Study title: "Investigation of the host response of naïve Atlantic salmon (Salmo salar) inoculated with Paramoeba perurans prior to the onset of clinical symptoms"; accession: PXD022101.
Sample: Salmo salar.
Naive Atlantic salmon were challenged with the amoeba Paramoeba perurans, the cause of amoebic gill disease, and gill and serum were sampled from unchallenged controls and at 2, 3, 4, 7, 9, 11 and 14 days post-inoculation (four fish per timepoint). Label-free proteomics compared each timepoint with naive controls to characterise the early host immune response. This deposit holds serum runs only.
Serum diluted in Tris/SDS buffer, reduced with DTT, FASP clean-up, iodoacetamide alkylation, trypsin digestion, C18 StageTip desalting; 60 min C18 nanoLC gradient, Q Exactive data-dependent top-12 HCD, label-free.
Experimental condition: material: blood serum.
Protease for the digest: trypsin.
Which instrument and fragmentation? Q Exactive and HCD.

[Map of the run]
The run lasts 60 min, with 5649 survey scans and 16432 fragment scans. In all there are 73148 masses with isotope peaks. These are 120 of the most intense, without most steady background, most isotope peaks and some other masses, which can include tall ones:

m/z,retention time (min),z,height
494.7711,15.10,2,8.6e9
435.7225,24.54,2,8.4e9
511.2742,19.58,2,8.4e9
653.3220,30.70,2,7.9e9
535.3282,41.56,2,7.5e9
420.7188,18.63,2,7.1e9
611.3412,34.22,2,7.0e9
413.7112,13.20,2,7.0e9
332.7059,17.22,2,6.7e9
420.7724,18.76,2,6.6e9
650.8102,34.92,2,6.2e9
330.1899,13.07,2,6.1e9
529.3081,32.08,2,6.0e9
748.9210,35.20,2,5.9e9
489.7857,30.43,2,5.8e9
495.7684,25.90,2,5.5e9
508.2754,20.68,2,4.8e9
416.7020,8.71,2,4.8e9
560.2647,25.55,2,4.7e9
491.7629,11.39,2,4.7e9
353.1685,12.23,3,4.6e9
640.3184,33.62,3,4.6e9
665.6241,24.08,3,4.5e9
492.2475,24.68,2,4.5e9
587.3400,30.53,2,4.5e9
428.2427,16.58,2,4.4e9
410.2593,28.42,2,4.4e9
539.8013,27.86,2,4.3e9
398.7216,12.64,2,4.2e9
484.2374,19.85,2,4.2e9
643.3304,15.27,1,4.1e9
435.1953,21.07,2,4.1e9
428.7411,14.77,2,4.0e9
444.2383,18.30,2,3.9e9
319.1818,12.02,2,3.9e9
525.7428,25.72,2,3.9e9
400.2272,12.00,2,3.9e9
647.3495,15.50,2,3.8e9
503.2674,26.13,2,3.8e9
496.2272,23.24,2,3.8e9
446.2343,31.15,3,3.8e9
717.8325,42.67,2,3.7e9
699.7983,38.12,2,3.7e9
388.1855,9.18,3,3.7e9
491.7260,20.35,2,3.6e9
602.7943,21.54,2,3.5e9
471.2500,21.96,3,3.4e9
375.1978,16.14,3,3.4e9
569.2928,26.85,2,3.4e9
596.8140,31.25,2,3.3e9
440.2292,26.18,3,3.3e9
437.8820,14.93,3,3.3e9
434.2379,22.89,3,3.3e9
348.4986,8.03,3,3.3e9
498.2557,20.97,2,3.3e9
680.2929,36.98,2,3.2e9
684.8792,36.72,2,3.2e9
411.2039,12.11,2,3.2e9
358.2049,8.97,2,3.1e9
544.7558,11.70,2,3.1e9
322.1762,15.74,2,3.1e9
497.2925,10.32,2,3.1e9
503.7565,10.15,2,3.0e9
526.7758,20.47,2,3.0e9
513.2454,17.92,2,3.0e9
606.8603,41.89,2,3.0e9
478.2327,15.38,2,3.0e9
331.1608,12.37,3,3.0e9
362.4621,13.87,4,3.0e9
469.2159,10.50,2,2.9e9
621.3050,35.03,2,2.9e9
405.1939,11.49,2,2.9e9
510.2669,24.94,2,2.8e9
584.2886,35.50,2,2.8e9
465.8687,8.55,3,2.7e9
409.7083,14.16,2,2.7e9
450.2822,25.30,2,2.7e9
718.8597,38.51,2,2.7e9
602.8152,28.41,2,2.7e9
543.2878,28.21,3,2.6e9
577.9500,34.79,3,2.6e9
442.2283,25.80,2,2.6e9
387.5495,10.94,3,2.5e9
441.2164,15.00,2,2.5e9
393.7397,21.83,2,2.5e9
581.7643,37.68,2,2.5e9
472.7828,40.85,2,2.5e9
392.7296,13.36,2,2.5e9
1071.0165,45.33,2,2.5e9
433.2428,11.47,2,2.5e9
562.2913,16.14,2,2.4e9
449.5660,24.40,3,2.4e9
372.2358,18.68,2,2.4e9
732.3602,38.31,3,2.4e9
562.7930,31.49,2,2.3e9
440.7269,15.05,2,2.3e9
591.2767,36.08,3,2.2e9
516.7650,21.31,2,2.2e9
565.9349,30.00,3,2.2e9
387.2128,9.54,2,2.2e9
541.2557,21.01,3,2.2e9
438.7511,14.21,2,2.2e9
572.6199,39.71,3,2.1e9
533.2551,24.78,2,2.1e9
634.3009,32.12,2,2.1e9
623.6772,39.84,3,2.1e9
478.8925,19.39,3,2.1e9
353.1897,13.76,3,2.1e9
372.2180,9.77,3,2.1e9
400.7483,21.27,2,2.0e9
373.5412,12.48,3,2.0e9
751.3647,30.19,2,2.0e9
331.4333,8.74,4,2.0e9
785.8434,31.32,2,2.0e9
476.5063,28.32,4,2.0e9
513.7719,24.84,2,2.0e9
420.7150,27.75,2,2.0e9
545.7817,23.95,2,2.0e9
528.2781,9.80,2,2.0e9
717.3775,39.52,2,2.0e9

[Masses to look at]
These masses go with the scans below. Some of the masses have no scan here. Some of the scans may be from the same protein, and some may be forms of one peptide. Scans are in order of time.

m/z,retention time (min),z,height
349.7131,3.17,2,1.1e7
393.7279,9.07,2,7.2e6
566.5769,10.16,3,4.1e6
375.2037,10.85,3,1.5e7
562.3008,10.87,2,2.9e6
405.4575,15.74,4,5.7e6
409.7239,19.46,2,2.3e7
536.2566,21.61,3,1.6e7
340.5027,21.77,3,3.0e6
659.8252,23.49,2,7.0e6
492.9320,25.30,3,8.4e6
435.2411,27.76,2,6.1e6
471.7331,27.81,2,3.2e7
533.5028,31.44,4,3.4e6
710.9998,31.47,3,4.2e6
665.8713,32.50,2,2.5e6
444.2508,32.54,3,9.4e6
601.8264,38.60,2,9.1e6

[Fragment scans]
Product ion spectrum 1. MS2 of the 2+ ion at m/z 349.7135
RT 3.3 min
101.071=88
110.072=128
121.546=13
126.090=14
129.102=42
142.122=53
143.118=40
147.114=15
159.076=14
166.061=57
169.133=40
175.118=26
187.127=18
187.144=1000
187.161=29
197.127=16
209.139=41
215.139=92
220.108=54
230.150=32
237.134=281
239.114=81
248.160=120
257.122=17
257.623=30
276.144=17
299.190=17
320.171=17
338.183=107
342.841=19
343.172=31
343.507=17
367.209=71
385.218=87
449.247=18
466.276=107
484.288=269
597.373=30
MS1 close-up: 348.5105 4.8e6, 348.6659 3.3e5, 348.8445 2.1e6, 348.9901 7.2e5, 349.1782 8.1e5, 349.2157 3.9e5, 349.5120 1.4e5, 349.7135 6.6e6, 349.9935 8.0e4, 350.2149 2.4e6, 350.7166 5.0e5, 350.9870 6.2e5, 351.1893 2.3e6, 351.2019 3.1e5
Call: no reliable match

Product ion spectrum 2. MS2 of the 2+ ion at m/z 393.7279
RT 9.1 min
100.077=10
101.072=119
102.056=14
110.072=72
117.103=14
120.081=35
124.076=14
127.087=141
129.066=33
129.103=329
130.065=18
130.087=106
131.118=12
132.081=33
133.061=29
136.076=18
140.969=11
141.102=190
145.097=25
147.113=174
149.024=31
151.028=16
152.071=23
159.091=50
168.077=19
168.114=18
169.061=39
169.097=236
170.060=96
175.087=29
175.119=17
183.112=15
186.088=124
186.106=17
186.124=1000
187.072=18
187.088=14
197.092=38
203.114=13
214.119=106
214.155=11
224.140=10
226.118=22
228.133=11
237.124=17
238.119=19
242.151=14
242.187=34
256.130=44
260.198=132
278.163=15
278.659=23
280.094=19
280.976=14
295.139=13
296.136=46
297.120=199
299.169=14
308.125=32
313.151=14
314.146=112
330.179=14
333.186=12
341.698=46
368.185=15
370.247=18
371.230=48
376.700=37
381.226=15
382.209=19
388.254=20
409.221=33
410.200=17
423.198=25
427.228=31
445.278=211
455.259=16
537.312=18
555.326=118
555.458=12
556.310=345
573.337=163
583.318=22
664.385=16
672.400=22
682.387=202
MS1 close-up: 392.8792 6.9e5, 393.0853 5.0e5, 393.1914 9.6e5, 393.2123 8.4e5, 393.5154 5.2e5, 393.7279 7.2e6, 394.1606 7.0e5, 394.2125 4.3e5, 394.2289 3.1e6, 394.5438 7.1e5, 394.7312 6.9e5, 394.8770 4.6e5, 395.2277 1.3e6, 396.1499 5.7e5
Call: NVQGQLK
How sure: 99%
Competing matches: nothing close
Peak identities:
186.124	a_2
556.310	y_5-17
129.103	y_1-18
445.278	y_4
147.113	y_1
573.337	y_5
260.198	y_2
186.088	int. QG
101.072	imm. Q
314.146	int. QGQ
130.087	y_1-17
214.119	b_2
371.230	y_3-17
197.092	b_2-17
242.187	y_2-18
427.228	int. QGQL
278.659	y_5-17^2
672.400	y_6
388.254	y_3
370.247	y_3-18
299.169	int. GQL
242.151	int. QL
228.133	int. VQ
214.155	int. QL-28

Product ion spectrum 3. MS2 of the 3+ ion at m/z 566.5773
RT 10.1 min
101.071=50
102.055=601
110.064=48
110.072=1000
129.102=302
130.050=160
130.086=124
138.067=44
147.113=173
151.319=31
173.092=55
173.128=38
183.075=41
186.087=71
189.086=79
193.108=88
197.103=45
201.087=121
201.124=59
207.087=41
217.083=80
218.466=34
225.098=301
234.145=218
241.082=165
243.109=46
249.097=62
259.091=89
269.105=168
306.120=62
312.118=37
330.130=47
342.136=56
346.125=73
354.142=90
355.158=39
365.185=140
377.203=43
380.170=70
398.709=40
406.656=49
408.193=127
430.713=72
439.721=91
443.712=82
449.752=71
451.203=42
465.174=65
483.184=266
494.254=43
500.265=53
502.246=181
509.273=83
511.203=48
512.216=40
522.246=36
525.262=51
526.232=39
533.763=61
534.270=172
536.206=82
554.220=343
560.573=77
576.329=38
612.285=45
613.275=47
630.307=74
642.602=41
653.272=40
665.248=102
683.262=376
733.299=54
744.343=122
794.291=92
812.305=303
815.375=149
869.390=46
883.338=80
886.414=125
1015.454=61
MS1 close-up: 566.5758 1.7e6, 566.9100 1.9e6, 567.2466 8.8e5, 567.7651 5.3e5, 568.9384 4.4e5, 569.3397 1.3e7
Call: HSEEAEEAANQHMSK
How sure: 99%
Competing matches: nothing close
Peak identities:
110.072	imm. H
102.055	imm. E
683.262	b_6
554.220	b_5
812.305	b_7
129.102	y_1-18
225.098	b_2
483.184	b_4
234.145	y_2
502.246	y_4
147.113	y_1
269.105	int. HM
241.082	int. EE-18
815.375	y_7
365.185	y_3
408.193	y_7^2
886.414	y_8
130.086	y_1-17
744.343	y_6
201.087	int. EA
665.248	b_6-18
794.291	b_7-18
354.142	b_3
259.091	int. EE
443.712	y_8^2
536.206	b_5-18
883.338	b_8
217.083	int. SE
189.086	int. SE-28
560.573	precursor-18^3
630.307	y_5
346.125	int. SEE
186.087	int. AN
380.170	int. NQH
465.174	b_4-18
1015.454	y_9
342.136	b_6^2
173.092	int. EA-28
101.071	imm. Q
406.656	b_7^2
330.130	int. EEA
613.275	y_5-17
243.109	y_4-17^2
869.390	y_8-17
612.285	y_5-18
197.103	a_2
451.203	int. ANQH
207.087	b_2-18
183.075	int. EA-18
312.118	int. EEA-18

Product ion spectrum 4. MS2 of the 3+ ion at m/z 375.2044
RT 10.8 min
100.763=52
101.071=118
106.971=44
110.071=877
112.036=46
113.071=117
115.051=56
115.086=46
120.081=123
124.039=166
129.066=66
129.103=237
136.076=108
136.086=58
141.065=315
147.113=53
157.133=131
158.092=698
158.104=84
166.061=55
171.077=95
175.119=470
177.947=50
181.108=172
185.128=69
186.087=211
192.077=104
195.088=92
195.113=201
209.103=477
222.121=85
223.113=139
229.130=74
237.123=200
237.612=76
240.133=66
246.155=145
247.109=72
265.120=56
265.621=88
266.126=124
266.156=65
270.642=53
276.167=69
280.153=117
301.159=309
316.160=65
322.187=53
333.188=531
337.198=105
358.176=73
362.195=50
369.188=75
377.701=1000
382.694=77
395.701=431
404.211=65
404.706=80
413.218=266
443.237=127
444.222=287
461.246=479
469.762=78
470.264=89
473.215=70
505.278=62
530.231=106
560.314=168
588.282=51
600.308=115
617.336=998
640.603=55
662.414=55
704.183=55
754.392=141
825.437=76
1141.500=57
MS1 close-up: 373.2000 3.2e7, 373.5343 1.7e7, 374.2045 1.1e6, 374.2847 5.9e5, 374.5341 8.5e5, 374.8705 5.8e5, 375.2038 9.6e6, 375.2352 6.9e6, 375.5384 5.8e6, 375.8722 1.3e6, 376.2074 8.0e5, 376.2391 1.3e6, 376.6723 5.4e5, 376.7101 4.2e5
Call: NALAHGVQSAR
How sure: 99%
Competing matches: nothing close
Peak identities:
377.701	y_7^2
617.336	y_6
110.071	imm. H
158.092	a_2
333.188	y_3
461.246	y_4
209.103	int. AH
175.119	y_1
444.222	y_4-17
413.218	y_8^2
186.087	b_2
181.108	int. AH-28
560.314	y_5
246.155	y_2
754.392	y_7
157.133	int. AL-28
443.237	y_4-18
266.126	int. AHG
101.071	imm. Q
600.308	y_6-17
195.088	int. HG
470.264	y_9^2 isotope
222.121	y_4-18^2
404.706	y_8-17^2
469.762	y_9^2
825.437	y_8
369.188	y_7-17^2
229.130	y_2-17
185.128	int. AL
316.160	y_3-17
404.211	y_8-18^2
505.278	y_10^2
322.187	int. LAH

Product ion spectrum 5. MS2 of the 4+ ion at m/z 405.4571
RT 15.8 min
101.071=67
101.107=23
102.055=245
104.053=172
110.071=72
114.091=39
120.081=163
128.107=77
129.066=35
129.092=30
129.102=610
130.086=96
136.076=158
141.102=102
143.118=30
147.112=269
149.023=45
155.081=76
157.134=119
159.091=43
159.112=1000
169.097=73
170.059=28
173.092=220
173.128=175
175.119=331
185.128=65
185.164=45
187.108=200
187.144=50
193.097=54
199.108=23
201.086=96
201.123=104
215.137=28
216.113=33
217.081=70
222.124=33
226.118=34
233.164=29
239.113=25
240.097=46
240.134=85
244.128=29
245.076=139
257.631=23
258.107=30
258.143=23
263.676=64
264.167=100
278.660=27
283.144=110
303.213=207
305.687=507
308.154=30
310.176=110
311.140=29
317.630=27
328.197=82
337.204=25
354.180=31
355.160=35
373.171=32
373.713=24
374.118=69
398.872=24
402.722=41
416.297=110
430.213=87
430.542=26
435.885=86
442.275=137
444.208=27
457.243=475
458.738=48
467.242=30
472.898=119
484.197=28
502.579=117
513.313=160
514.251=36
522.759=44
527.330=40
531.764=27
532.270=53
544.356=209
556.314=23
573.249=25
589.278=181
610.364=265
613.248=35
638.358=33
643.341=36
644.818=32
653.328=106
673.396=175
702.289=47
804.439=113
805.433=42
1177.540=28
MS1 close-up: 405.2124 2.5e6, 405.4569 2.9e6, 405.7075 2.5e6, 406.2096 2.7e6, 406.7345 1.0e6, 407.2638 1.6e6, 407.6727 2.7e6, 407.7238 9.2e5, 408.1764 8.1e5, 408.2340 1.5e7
Call: IAEKDEEMEQIKR
How sure: 50%
Competing matches: LAEKDEEMEQIKR, probability 50%
I/L variants: identical fragment masses.
Peak identities, assuming the first:
175.119	y_1
102.055	imm. E
544.356	y_4
303.213	y_2
589.278	y_9^2
673.396	y_5
104.053	imm. M
157.134	a_2
502.579	y_12^3
804.439	y_6
416.297	y_3
653.328	y_10^2
264.167	y_4-17^2
435.885	y_10^3
328.197	y_5-18^2
374.118	int. DEE
101.071	imm. Q
185.128	b_2
522.759	y_8-18^2
402.722	y_6^2
527.330	y_4-17
355.160	int. EKD-18
373.171	int. EKD
644.818	y_10-17^2
467.242	y_7^2
1177.540	y_9
444.208	int. AEKD
531.764	y_8^2
337.204	y_5^2
101.107	imm. K

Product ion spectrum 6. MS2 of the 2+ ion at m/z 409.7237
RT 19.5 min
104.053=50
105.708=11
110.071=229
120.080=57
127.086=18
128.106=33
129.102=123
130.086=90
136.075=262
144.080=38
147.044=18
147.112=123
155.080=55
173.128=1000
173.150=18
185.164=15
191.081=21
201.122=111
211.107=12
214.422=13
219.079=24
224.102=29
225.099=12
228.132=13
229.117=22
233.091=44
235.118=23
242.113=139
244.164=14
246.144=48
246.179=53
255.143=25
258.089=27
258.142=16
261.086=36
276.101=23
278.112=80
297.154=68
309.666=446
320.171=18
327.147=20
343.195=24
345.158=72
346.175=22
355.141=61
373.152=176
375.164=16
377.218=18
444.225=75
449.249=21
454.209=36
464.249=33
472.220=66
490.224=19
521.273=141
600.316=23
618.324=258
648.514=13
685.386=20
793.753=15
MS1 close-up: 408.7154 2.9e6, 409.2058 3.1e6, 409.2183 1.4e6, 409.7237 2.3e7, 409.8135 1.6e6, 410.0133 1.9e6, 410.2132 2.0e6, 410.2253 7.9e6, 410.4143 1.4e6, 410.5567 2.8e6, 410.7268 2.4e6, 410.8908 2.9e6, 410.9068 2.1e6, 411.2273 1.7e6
Call: unidentified

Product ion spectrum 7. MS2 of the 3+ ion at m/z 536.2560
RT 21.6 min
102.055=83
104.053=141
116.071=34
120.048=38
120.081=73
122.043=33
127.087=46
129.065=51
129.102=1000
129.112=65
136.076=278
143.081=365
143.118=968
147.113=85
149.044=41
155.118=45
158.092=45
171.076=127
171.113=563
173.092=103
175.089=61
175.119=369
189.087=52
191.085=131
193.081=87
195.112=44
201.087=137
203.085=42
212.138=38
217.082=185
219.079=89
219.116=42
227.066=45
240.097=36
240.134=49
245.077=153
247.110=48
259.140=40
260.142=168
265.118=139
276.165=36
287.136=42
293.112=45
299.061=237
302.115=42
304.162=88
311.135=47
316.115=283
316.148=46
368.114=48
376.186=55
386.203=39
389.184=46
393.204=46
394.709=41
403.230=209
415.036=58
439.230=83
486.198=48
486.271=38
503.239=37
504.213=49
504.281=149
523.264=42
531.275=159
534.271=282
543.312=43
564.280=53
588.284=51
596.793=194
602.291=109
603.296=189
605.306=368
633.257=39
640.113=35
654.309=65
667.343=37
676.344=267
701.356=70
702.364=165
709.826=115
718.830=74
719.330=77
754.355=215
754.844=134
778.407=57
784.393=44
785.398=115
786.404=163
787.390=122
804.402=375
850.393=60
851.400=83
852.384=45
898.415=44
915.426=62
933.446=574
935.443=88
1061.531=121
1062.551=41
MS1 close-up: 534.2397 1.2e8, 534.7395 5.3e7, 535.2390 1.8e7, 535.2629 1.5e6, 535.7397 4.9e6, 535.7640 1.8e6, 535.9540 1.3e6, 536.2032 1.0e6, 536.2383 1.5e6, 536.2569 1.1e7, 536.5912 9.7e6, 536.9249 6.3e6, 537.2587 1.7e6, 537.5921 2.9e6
Call: VAEDMKEQAAMVER
How sure: 99%
Competing matches: nothing close
Peak identities:
143.118	a_2
933.446	y_8
171.113	b_2
804.402	y_7
175.119	y_1
605.306	y_5
143.081	int. AA
316.115	int. AED
534.271	y_4
676.344	y_6
754.355	y_13^2
403.230	y_3
596.793	y_10^2
217.082	int. ED-28
260.142	int. MK
531.275	y_9^2
245.077	int. ED
104.053	imm. M
201.087	int. AE
1061.531	y_9
709.826	y_12-18^2
173.092	int. AE-28
304.162	y_2
102.055	imm. E
719.330	y_12^2 isotope
718.830	y_12^2
654.309	y_11^2
915.426	y_8-18
175.089	int. AM-28
588.284	y_5-17
504.213	int. EDMK
389.184	int. MKE
158.092	y_1-17
227.066	int. ED-18
287.136	y_2-17
203.085	int. AM
386.203	y_3-17

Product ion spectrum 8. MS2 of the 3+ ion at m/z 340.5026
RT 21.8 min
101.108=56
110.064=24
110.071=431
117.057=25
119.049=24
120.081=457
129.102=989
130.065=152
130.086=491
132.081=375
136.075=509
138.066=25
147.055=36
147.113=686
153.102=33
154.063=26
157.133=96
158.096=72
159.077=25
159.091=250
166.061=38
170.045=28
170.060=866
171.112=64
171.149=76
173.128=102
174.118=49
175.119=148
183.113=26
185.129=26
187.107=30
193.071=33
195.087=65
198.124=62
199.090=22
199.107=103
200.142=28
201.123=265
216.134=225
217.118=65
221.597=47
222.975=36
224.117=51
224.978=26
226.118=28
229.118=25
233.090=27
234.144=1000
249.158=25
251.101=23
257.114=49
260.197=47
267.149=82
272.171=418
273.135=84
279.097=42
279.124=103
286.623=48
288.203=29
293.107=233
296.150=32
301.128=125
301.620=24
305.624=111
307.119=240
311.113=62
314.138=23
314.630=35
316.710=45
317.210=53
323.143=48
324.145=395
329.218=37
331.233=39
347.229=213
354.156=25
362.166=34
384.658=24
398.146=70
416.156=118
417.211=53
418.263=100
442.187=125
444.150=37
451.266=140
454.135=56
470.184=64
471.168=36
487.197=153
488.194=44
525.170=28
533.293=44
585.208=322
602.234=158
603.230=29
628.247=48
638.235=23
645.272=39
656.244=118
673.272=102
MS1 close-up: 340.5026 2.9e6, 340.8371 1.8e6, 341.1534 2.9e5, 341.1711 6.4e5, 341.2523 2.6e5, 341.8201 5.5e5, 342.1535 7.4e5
Call: WHYDALSK
How sure: 99%
Competing matches: nothing close
Peak identities:
234.144	y_2
129.102	y_1-18
147.113	y_1
136.075	imm. Y
130.086	y_1-17
110.071	imm. H
324.145	b_2
201.123	y_4-17^2
159.091	imm. W
216.134	y_2-18
347.229	y_3
602.234	b_4
301.128	int. HY
416.156	int. HYD
673.272	b_5
418.263	y_4
157.133	int. AL-28
273.135	int. HY-28
267.149	y_5^2
217.118	y_2-17
101.108	imm. K
417.211	y_7^2
174.118	y_3^2
533.293	y_5
279.097	int. YD
645.272	a_5
329.218	y_3-18
296.150	a_2
185.129	int. AL
301.620	b_4^2
251.101	int. YD-28

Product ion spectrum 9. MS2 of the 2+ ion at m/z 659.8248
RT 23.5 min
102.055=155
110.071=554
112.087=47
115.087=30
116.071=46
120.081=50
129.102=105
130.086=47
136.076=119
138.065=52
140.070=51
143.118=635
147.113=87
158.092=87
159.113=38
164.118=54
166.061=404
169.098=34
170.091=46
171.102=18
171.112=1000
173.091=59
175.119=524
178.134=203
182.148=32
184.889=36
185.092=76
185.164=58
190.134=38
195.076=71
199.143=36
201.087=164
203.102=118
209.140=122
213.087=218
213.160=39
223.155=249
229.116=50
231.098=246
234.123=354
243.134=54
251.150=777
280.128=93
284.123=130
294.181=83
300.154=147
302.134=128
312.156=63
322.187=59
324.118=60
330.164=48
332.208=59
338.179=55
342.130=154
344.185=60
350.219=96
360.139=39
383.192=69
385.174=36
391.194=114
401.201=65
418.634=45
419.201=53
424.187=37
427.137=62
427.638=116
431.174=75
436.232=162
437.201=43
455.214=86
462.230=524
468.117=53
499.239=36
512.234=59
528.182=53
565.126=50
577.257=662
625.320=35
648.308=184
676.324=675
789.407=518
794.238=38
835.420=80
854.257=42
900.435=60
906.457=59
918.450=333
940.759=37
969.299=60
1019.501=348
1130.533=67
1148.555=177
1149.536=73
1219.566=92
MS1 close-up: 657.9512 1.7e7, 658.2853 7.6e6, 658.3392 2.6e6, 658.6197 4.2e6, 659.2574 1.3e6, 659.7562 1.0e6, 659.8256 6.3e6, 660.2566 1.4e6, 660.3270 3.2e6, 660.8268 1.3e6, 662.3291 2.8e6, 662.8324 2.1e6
Call: VAETELVDASER
How sure: 99%
Competing matches: nothing close
Peak identities:
171.112	b_2
676.324	y_6
577.257	y_5
143.118	a_2
175.119	y_1
462.230	y_4
789.407	y_7
1019.501	y_9
918.450	y_8
231.098	int. ET
213.087	int. ET-18
1148.555	y_10
201.087	int. AE
102.055	imm. E
342.130	int. ETE-18
300.154	b_3
284.123	int. AET-18
302.134	int. AET
203.102	int. ET-28
391.194	y_3
1219.566	y_11
158.092	y_1-17
431.174	int. AETE
383.192	b_4-18
1130.533	y_10-18
401.201	b_4
900.435	y_8-18
512.234	b_5-18
173.091	int. AE-28
185.164	int. LV-28
243.134	int. EL
112.087	imm. R-17
213.160	int. LV
360.139	int. ETE
625.320	b_6-18

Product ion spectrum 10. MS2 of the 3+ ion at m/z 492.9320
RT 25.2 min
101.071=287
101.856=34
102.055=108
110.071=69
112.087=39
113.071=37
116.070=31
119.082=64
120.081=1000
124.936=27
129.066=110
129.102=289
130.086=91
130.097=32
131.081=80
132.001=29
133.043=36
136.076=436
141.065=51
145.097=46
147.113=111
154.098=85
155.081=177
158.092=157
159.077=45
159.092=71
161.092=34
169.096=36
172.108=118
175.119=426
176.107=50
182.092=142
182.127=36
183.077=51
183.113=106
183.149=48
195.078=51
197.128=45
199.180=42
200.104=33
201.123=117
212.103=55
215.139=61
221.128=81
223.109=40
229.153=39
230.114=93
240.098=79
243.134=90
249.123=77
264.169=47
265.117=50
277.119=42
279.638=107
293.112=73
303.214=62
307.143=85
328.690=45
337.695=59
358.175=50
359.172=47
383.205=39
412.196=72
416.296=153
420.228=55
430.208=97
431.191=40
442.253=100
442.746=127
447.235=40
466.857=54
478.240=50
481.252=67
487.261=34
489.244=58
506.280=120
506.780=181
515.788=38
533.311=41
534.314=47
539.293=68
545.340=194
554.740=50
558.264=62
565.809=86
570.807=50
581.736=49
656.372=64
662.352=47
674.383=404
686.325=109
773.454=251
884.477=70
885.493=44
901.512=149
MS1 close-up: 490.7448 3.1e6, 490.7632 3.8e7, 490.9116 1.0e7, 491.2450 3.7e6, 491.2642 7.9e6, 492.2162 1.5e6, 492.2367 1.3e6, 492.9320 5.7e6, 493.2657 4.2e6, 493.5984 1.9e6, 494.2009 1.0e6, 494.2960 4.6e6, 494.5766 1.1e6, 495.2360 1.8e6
Call: QAFTQQVEELKR
How sure: 99%
Competing matches: nothing close
Peak identities:
120.081	imm. F
175.119	y_1
674.383	y_5
101.071	a_1
773.454	y_6
545.340	y_4
506.780	y_8-17^2
158.092	y_1-17
416.296	y_3
901.512	y_7
182.092	b_2-18
442.746	y_7-17^2
506.280	y_8-18^2
172.108	a_2
686.325	b_6-18
102.055	imm. E
442.253	y_7-18^2
430.208	b_4-18
230.114	int. TQ
243.134	int. EL
565.809	y_9^2
221.128	int. FT-28
249.123	int. FT
884.477	y_7-17
656.372	y_5-18
558.264	b_5-18
303.214	y_2
215.139	int. EL-28
337.695	y_5^2
212.103	int. TQ-18
183.077	b_2-17
358.175	int. TQQ
264.169	y_4-18^2
328.690	y_5-18^2
431.191	b_4-17
112.087	imm. R-17
487.261	precursor-17^3
200.104	b_2

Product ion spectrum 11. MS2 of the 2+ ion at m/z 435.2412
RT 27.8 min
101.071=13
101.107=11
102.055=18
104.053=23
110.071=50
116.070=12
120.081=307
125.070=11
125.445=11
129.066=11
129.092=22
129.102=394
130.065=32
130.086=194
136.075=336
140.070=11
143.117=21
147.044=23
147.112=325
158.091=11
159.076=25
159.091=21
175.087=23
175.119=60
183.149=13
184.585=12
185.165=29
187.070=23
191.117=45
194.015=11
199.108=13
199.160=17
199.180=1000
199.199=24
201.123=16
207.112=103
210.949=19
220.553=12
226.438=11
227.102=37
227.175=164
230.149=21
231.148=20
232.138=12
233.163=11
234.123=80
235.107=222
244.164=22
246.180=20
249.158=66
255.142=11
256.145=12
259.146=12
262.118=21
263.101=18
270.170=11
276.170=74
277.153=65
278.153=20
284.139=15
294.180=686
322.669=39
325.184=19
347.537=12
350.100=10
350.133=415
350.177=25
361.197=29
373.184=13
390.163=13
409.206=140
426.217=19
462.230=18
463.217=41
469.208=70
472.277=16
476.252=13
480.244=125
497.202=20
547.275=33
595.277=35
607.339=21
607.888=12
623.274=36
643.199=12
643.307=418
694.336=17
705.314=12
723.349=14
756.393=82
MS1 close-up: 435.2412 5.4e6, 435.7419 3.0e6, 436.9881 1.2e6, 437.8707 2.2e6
Call: IIYADFK
How sure: 50%
Competing matches: ILYADFK, probability 50%
I/L variants: identical fragment masses.
Peak identities, assuming the first:
199.180	a_2
294.180	y_2
643.307	y_5
350.133	int. YAD
129.102	y_1-18
136.075	imm. Y
147.112	y_1
120.081	imm. F
235.107	int. YA
130.086	y_1-17
227.175	b_2
409.206	y_3
480.244	y_4
207.112	int. YA-28
756.393	y_6
276.170	y_2-18
277.153	y_2-17
463.217	y_4-17
159.076	int. AD-28
187.070	int. AD
497.202	int. YADF
263.101	int. DF
462.230	y_4-18
101.107	imm. K

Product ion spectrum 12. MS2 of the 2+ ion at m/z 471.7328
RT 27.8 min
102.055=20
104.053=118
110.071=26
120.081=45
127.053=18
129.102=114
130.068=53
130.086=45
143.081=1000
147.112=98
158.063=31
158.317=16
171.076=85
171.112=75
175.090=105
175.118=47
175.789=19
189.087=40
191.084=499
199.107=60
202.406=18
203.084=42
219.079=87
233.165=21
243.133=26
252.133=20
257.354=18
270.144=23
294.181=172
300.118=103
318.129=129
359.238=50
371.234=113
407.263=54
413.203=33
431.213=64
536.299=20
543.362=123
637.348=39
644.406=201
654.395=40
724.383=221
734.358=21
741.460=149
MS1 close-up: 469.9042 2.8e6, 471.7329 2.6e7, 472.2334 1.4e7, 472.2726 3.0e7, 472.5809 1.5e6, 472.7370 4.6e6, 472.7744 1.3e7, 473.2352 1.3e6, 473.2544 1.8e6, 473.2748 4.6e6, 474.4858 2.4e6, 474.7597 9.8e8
Call: SMSTELFK
How sure: 99%
Competing matches: nothing close
Peak identities:
191.084	a_2
724.383	y_6
294.181	y_2
318.129	int. STE
104.053	imm. M
129.102	y_1-18
300.118	int. STE-18
147.112	y_1
219.079	b_2
431.213	int. STEL
407.263	y_3
130.086	y_1-17
120.081	imm. F
637.348	y_5
102.055	imm. E
536.299	y_4

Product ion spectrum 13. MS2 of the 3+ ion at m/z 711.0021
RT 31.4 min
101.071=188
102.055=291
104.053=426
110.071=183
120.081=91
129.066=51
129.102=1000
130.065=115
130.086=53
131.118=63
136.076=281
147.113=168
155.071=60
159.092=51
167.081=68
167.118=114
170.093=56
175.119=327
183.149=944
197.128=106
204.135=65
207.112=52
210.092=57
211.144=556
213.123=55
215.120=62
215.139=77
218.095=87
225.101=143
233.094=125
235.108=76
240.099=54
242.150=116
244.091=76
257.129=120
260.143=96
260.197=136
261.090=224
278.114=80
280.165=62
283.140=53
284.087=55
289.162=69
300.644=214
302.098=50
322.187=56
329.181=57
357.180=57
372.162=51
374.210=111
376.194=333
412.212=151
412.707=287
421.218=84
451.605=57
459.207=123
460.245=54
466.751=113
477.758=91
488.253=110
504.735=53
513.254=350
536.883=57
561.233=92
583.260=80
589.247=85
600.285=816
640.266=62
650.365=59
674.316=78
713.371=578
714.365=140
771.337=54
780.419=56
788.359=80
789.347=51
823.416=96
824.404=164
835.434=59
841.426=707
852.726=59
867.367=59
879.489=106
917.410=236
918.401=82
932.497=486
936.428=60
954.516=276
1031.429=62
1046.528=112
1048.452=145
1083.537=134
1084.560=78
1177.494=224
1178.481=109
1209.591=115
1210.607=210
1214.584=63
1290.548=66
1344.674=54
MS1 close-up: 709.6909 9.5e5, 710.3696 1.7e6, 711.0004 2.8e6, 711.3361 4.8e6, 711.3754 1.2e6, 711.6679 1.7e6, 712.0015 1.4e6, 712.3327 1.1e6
Call: KMEGDLNEMEIQLSHSNR
How sure: 99%
Competing matches: nothing close
Peak identities:
600.285	y_5
841.426	y_7
713.371	y_6
104.053	imm. M
513.254	y_4
376.194	y_3
175.119	y_1
102.055	imm. E
412.707	y_7-17^2
954.516	y_8
917.410	b_8
261.090	int. ME
1177.494	b_10
300.644	y_5^2
101.071	imm. Q
110.071	imm. H
824.404	y_7-17
412.212	y_7-18^2
1048.452	b_9
233.094	int. ME-28
459.207	b_8^2
257.129	y_4^2
242.150	int. IQ
823.416	y_7-18
260.143	b_2
561.233	b_5
477.758	y_8^2
589.247	b_10^2
421.218	y_7^2
583.260	y_5-17
788.359	b_7
674.316	b_6
244.091	int. NE
289.162	y_2
1214.584	y_10
1031.429	b_9-17
936.428	y_16^2
329.181	int. QLS
284.087	int. EGD-18
771.337	b_7-17
372.162	b_3-17
302.098	int. EGD

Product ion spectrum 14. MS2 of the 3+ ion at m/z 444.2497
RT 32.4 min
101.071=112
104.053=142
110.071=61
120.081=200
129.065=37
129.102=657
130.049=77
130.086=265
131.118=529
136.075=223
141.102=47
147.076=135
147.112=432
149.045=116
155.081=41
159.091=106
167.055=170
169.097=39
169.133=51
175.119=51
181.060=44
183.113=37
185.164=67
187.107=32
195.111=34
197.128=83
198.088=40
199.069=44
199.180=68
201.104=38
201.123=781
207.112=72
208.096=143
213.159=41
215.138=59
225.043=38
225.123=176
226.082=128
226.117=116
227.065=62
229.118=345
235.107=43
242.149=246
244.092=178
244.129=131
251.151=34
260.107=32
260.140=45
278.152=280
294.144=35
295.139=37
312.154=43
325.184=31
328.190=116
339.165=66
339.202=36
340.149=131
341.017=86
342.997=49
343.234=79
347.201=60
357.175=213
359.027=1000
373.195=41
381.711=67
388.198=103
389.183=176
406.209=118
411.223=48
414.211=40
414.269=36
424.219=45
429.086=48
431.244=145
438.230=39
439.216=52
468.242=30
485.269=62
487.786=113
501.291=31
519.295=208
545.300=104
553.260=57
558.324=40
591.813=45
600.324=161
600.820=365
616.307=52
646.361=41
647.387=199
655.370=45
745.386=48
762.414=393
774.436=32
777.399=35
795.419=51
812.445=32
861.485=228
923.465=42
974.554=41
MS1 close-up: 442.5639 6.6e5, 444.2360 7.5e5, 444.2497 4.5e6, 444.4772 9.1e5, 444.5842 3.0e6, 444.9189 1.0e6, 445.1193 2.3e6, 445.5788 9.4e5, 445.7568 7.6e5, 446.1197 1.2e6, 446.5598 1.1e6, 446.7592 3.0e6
Call: LQDLVDKLQMK
How sure: 99%
Competing matches: nothing close
Peak identities:
129.102	y_1-18
147.112	y_1
762.414	y_6
600.820	y_10-17^2
278.152	y_2
130.086	y_1-17
242.149	b_2
861.485	y_7
357.175	b_3
519.295	y_4
647.387	y_5
225.123	b_2-17
389.183	y_3-17
600.324	y_10-18^2
431.244	y_7^2
104.053	imm. M
340.149	b_3-17
406.209	y_3
487.786	y_8^2
101.071	imm. Q
545.300	y_9^2
388.198	y_3-18
381.711	y_6^2
339.165	b_3-18
485.269	int. DKLQ
795.419	b_7-17
745.386	y_6-17
260.140	y_2-18
373.195	y_6-17^2
812.445	b_7

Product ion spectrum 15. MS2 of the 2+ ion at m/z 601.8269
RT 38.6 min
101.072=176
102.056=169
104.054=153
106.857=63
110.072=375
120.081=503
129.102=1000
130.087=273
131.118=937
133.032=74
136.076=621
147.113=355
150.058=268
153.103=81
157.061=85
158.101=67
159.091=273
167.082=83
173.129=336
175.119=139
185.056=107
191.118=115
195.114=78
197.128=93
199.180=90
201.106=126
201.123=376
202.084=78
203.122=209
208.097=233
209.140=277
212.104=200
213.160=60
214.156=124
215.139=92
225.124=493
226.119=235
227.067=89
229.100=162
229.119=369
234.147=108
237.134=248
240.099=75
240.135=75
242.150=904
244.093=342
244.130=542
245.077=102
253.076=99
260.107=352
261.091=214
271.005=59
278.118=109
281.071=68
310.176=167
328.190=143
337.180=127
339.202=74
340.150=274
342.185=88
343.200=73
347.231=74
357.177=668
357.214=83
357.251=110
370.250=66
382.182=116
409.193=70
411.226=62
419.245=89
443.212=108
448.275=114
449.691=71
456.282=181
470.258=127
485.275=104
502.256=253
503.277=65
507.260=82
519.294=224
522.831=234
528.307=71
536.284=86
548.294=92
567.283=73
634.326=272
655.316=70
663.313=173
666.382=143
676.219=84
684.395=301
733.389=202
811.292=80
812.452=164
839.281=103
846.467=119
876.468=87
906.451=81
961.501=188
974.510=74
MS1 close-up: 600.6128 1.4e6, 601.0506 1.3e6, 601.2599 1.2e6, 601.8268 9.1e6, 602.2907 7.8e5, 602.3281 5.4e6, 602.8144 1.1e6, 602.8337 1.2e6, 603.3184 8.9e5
Compared with scan 14, the neutral mass is about 128.09 Da lighter. Shared peaks include scan 14's b_2, b_3 and b_7. Moved by the same mass: scan 14's y_2 to 150.058 (y_1 here), y_3 to 278.118 (y_2 here), y_5 to 519.294 (y_4 here), y_6 to 634.326 (y_5 here), y_7 to 733.389 (y_6 here).
Call: LQDLVDKLQM
How sure: 99%
Competing matches: nothing close
Peak identities:
242.150	b_2
357.177	b_3
225.124	b_2-17
260.107	y_2-18
340.150	b_3-17
634.326	y_5
150.058	y_1
519.294	y_4
261.091	y_2-17
733.389	y_6
961.501	y_8
456.282	int. LVDK
101.072	imm. Q
812.452	b_7
104.054	imm. M
470.258	b_4
214.156	a_2
846.467	y_7
278.118	y_2
443.212	int. DLVD
485.275	int. DKLQ
536.284	y_9-18^2
357.214	int. DKL
343.200	int. VDK

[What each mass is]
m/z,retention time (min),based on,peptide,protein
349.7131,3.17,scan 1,unknown,-
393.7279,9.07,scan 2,NVQGQLK,"Myosin heavy chain, fast skeletal muscle isoform X4 (A0ABM3CJC1)"
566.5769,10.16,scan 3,HSEEAEEAANQHMSK,"Myosin heavy chain, fast skeletal muscle isoform X4 (A0ABM3CJC1)"
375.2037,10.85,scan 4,NALAHGVQSAR,"Myosin heavy chain, fast skeletal muscle isoform X4 (A0ABM3CJC1)"
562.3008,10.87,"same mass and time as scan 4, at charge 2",NALAHGVQSAR,"Myosin heavy chain, fast skeletal muscle isoform X4 (A0ABM3CJC1)"
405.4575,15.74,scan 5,IAEKDEEMEQIKR (I or L uncertain),"Myosin heavy chain, fast skeletal muscle isoform X4 (A0ABM3CJC1)"
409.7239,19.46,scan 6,unknown,-
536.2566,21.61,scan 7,VAEDMKEQAAMVER,"Myosin heavy chain, fast skeletal muscle isoform X4 (A0ABM3CJC1)"
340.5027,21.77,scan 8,WHYDALSK,Collagen alpha-3(VI) chain isoform X2 (A0ABM3DNF4)
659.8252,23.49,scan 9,VAETELVDASER,"Myosin heavy chain, fast skeletal muscle isoform X4 (A0ABM3CJC1)"
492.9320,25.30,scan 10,QAFTQQVEELKR,"Myosin heavy chain, fast skeletal muscle isoform X4 (A0ABM3CJC1)"
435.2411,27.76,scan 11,IIYADFK (I or L uncertain),"Myosin heavy chain, fast skeletal muscle isoform X4 (A0ABM3CJC1)"
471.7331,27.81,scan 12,SMSTELFK,"Myosin heavy chain, fast skeletal muscle isoform X4 (A0ABM3CJC1)"
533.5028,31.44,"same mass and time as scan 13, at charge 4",KMEGDLNEMEIQLSHSNR,"Myosin heavy chain, fast skeletal muscle isoform X4 (A0ABM3CJC1)"
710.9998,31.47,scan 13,KMEGDLNEMEIQLSHSNR,"Myosin heavy chain, fast skeletal muscle isoform X4 (A0ABM3CJC1)"
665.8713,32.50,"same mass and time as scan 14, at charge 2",LQDLVDKLQMK,"Myosin heavy chain, fast skeletal muscle isoform X4 (A0ABM3CJC1)"
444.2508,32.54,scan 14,LQDLVDKLQMK,"Myosin heavy chain, fast skeletal muscle isoform X4 (A0ABM3CJC1)"
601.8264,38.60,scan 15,LQDLVDKLQM,"Myosin heavy chain, fast skeletal muscle isoform X4 (A0ABM3CJC1)"

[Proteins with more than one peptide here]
- Scans 2, 3, 4, 5, 7, 9, 10, 11, 12, 13, 14 and 15: 12 peptides of Myosin heavy chain, fast skeletal muscle isoform X4 (LOC106600782, A0ABM3CJC1). These scans cover residues 715-721, 1308-1319, 1329-1339, 1478-1485, 1578-1590, 1619-1636, 1647-1653, 1665-1678, 1703-1714, 1866-1876 and 1883-1897 of its 1937 residues.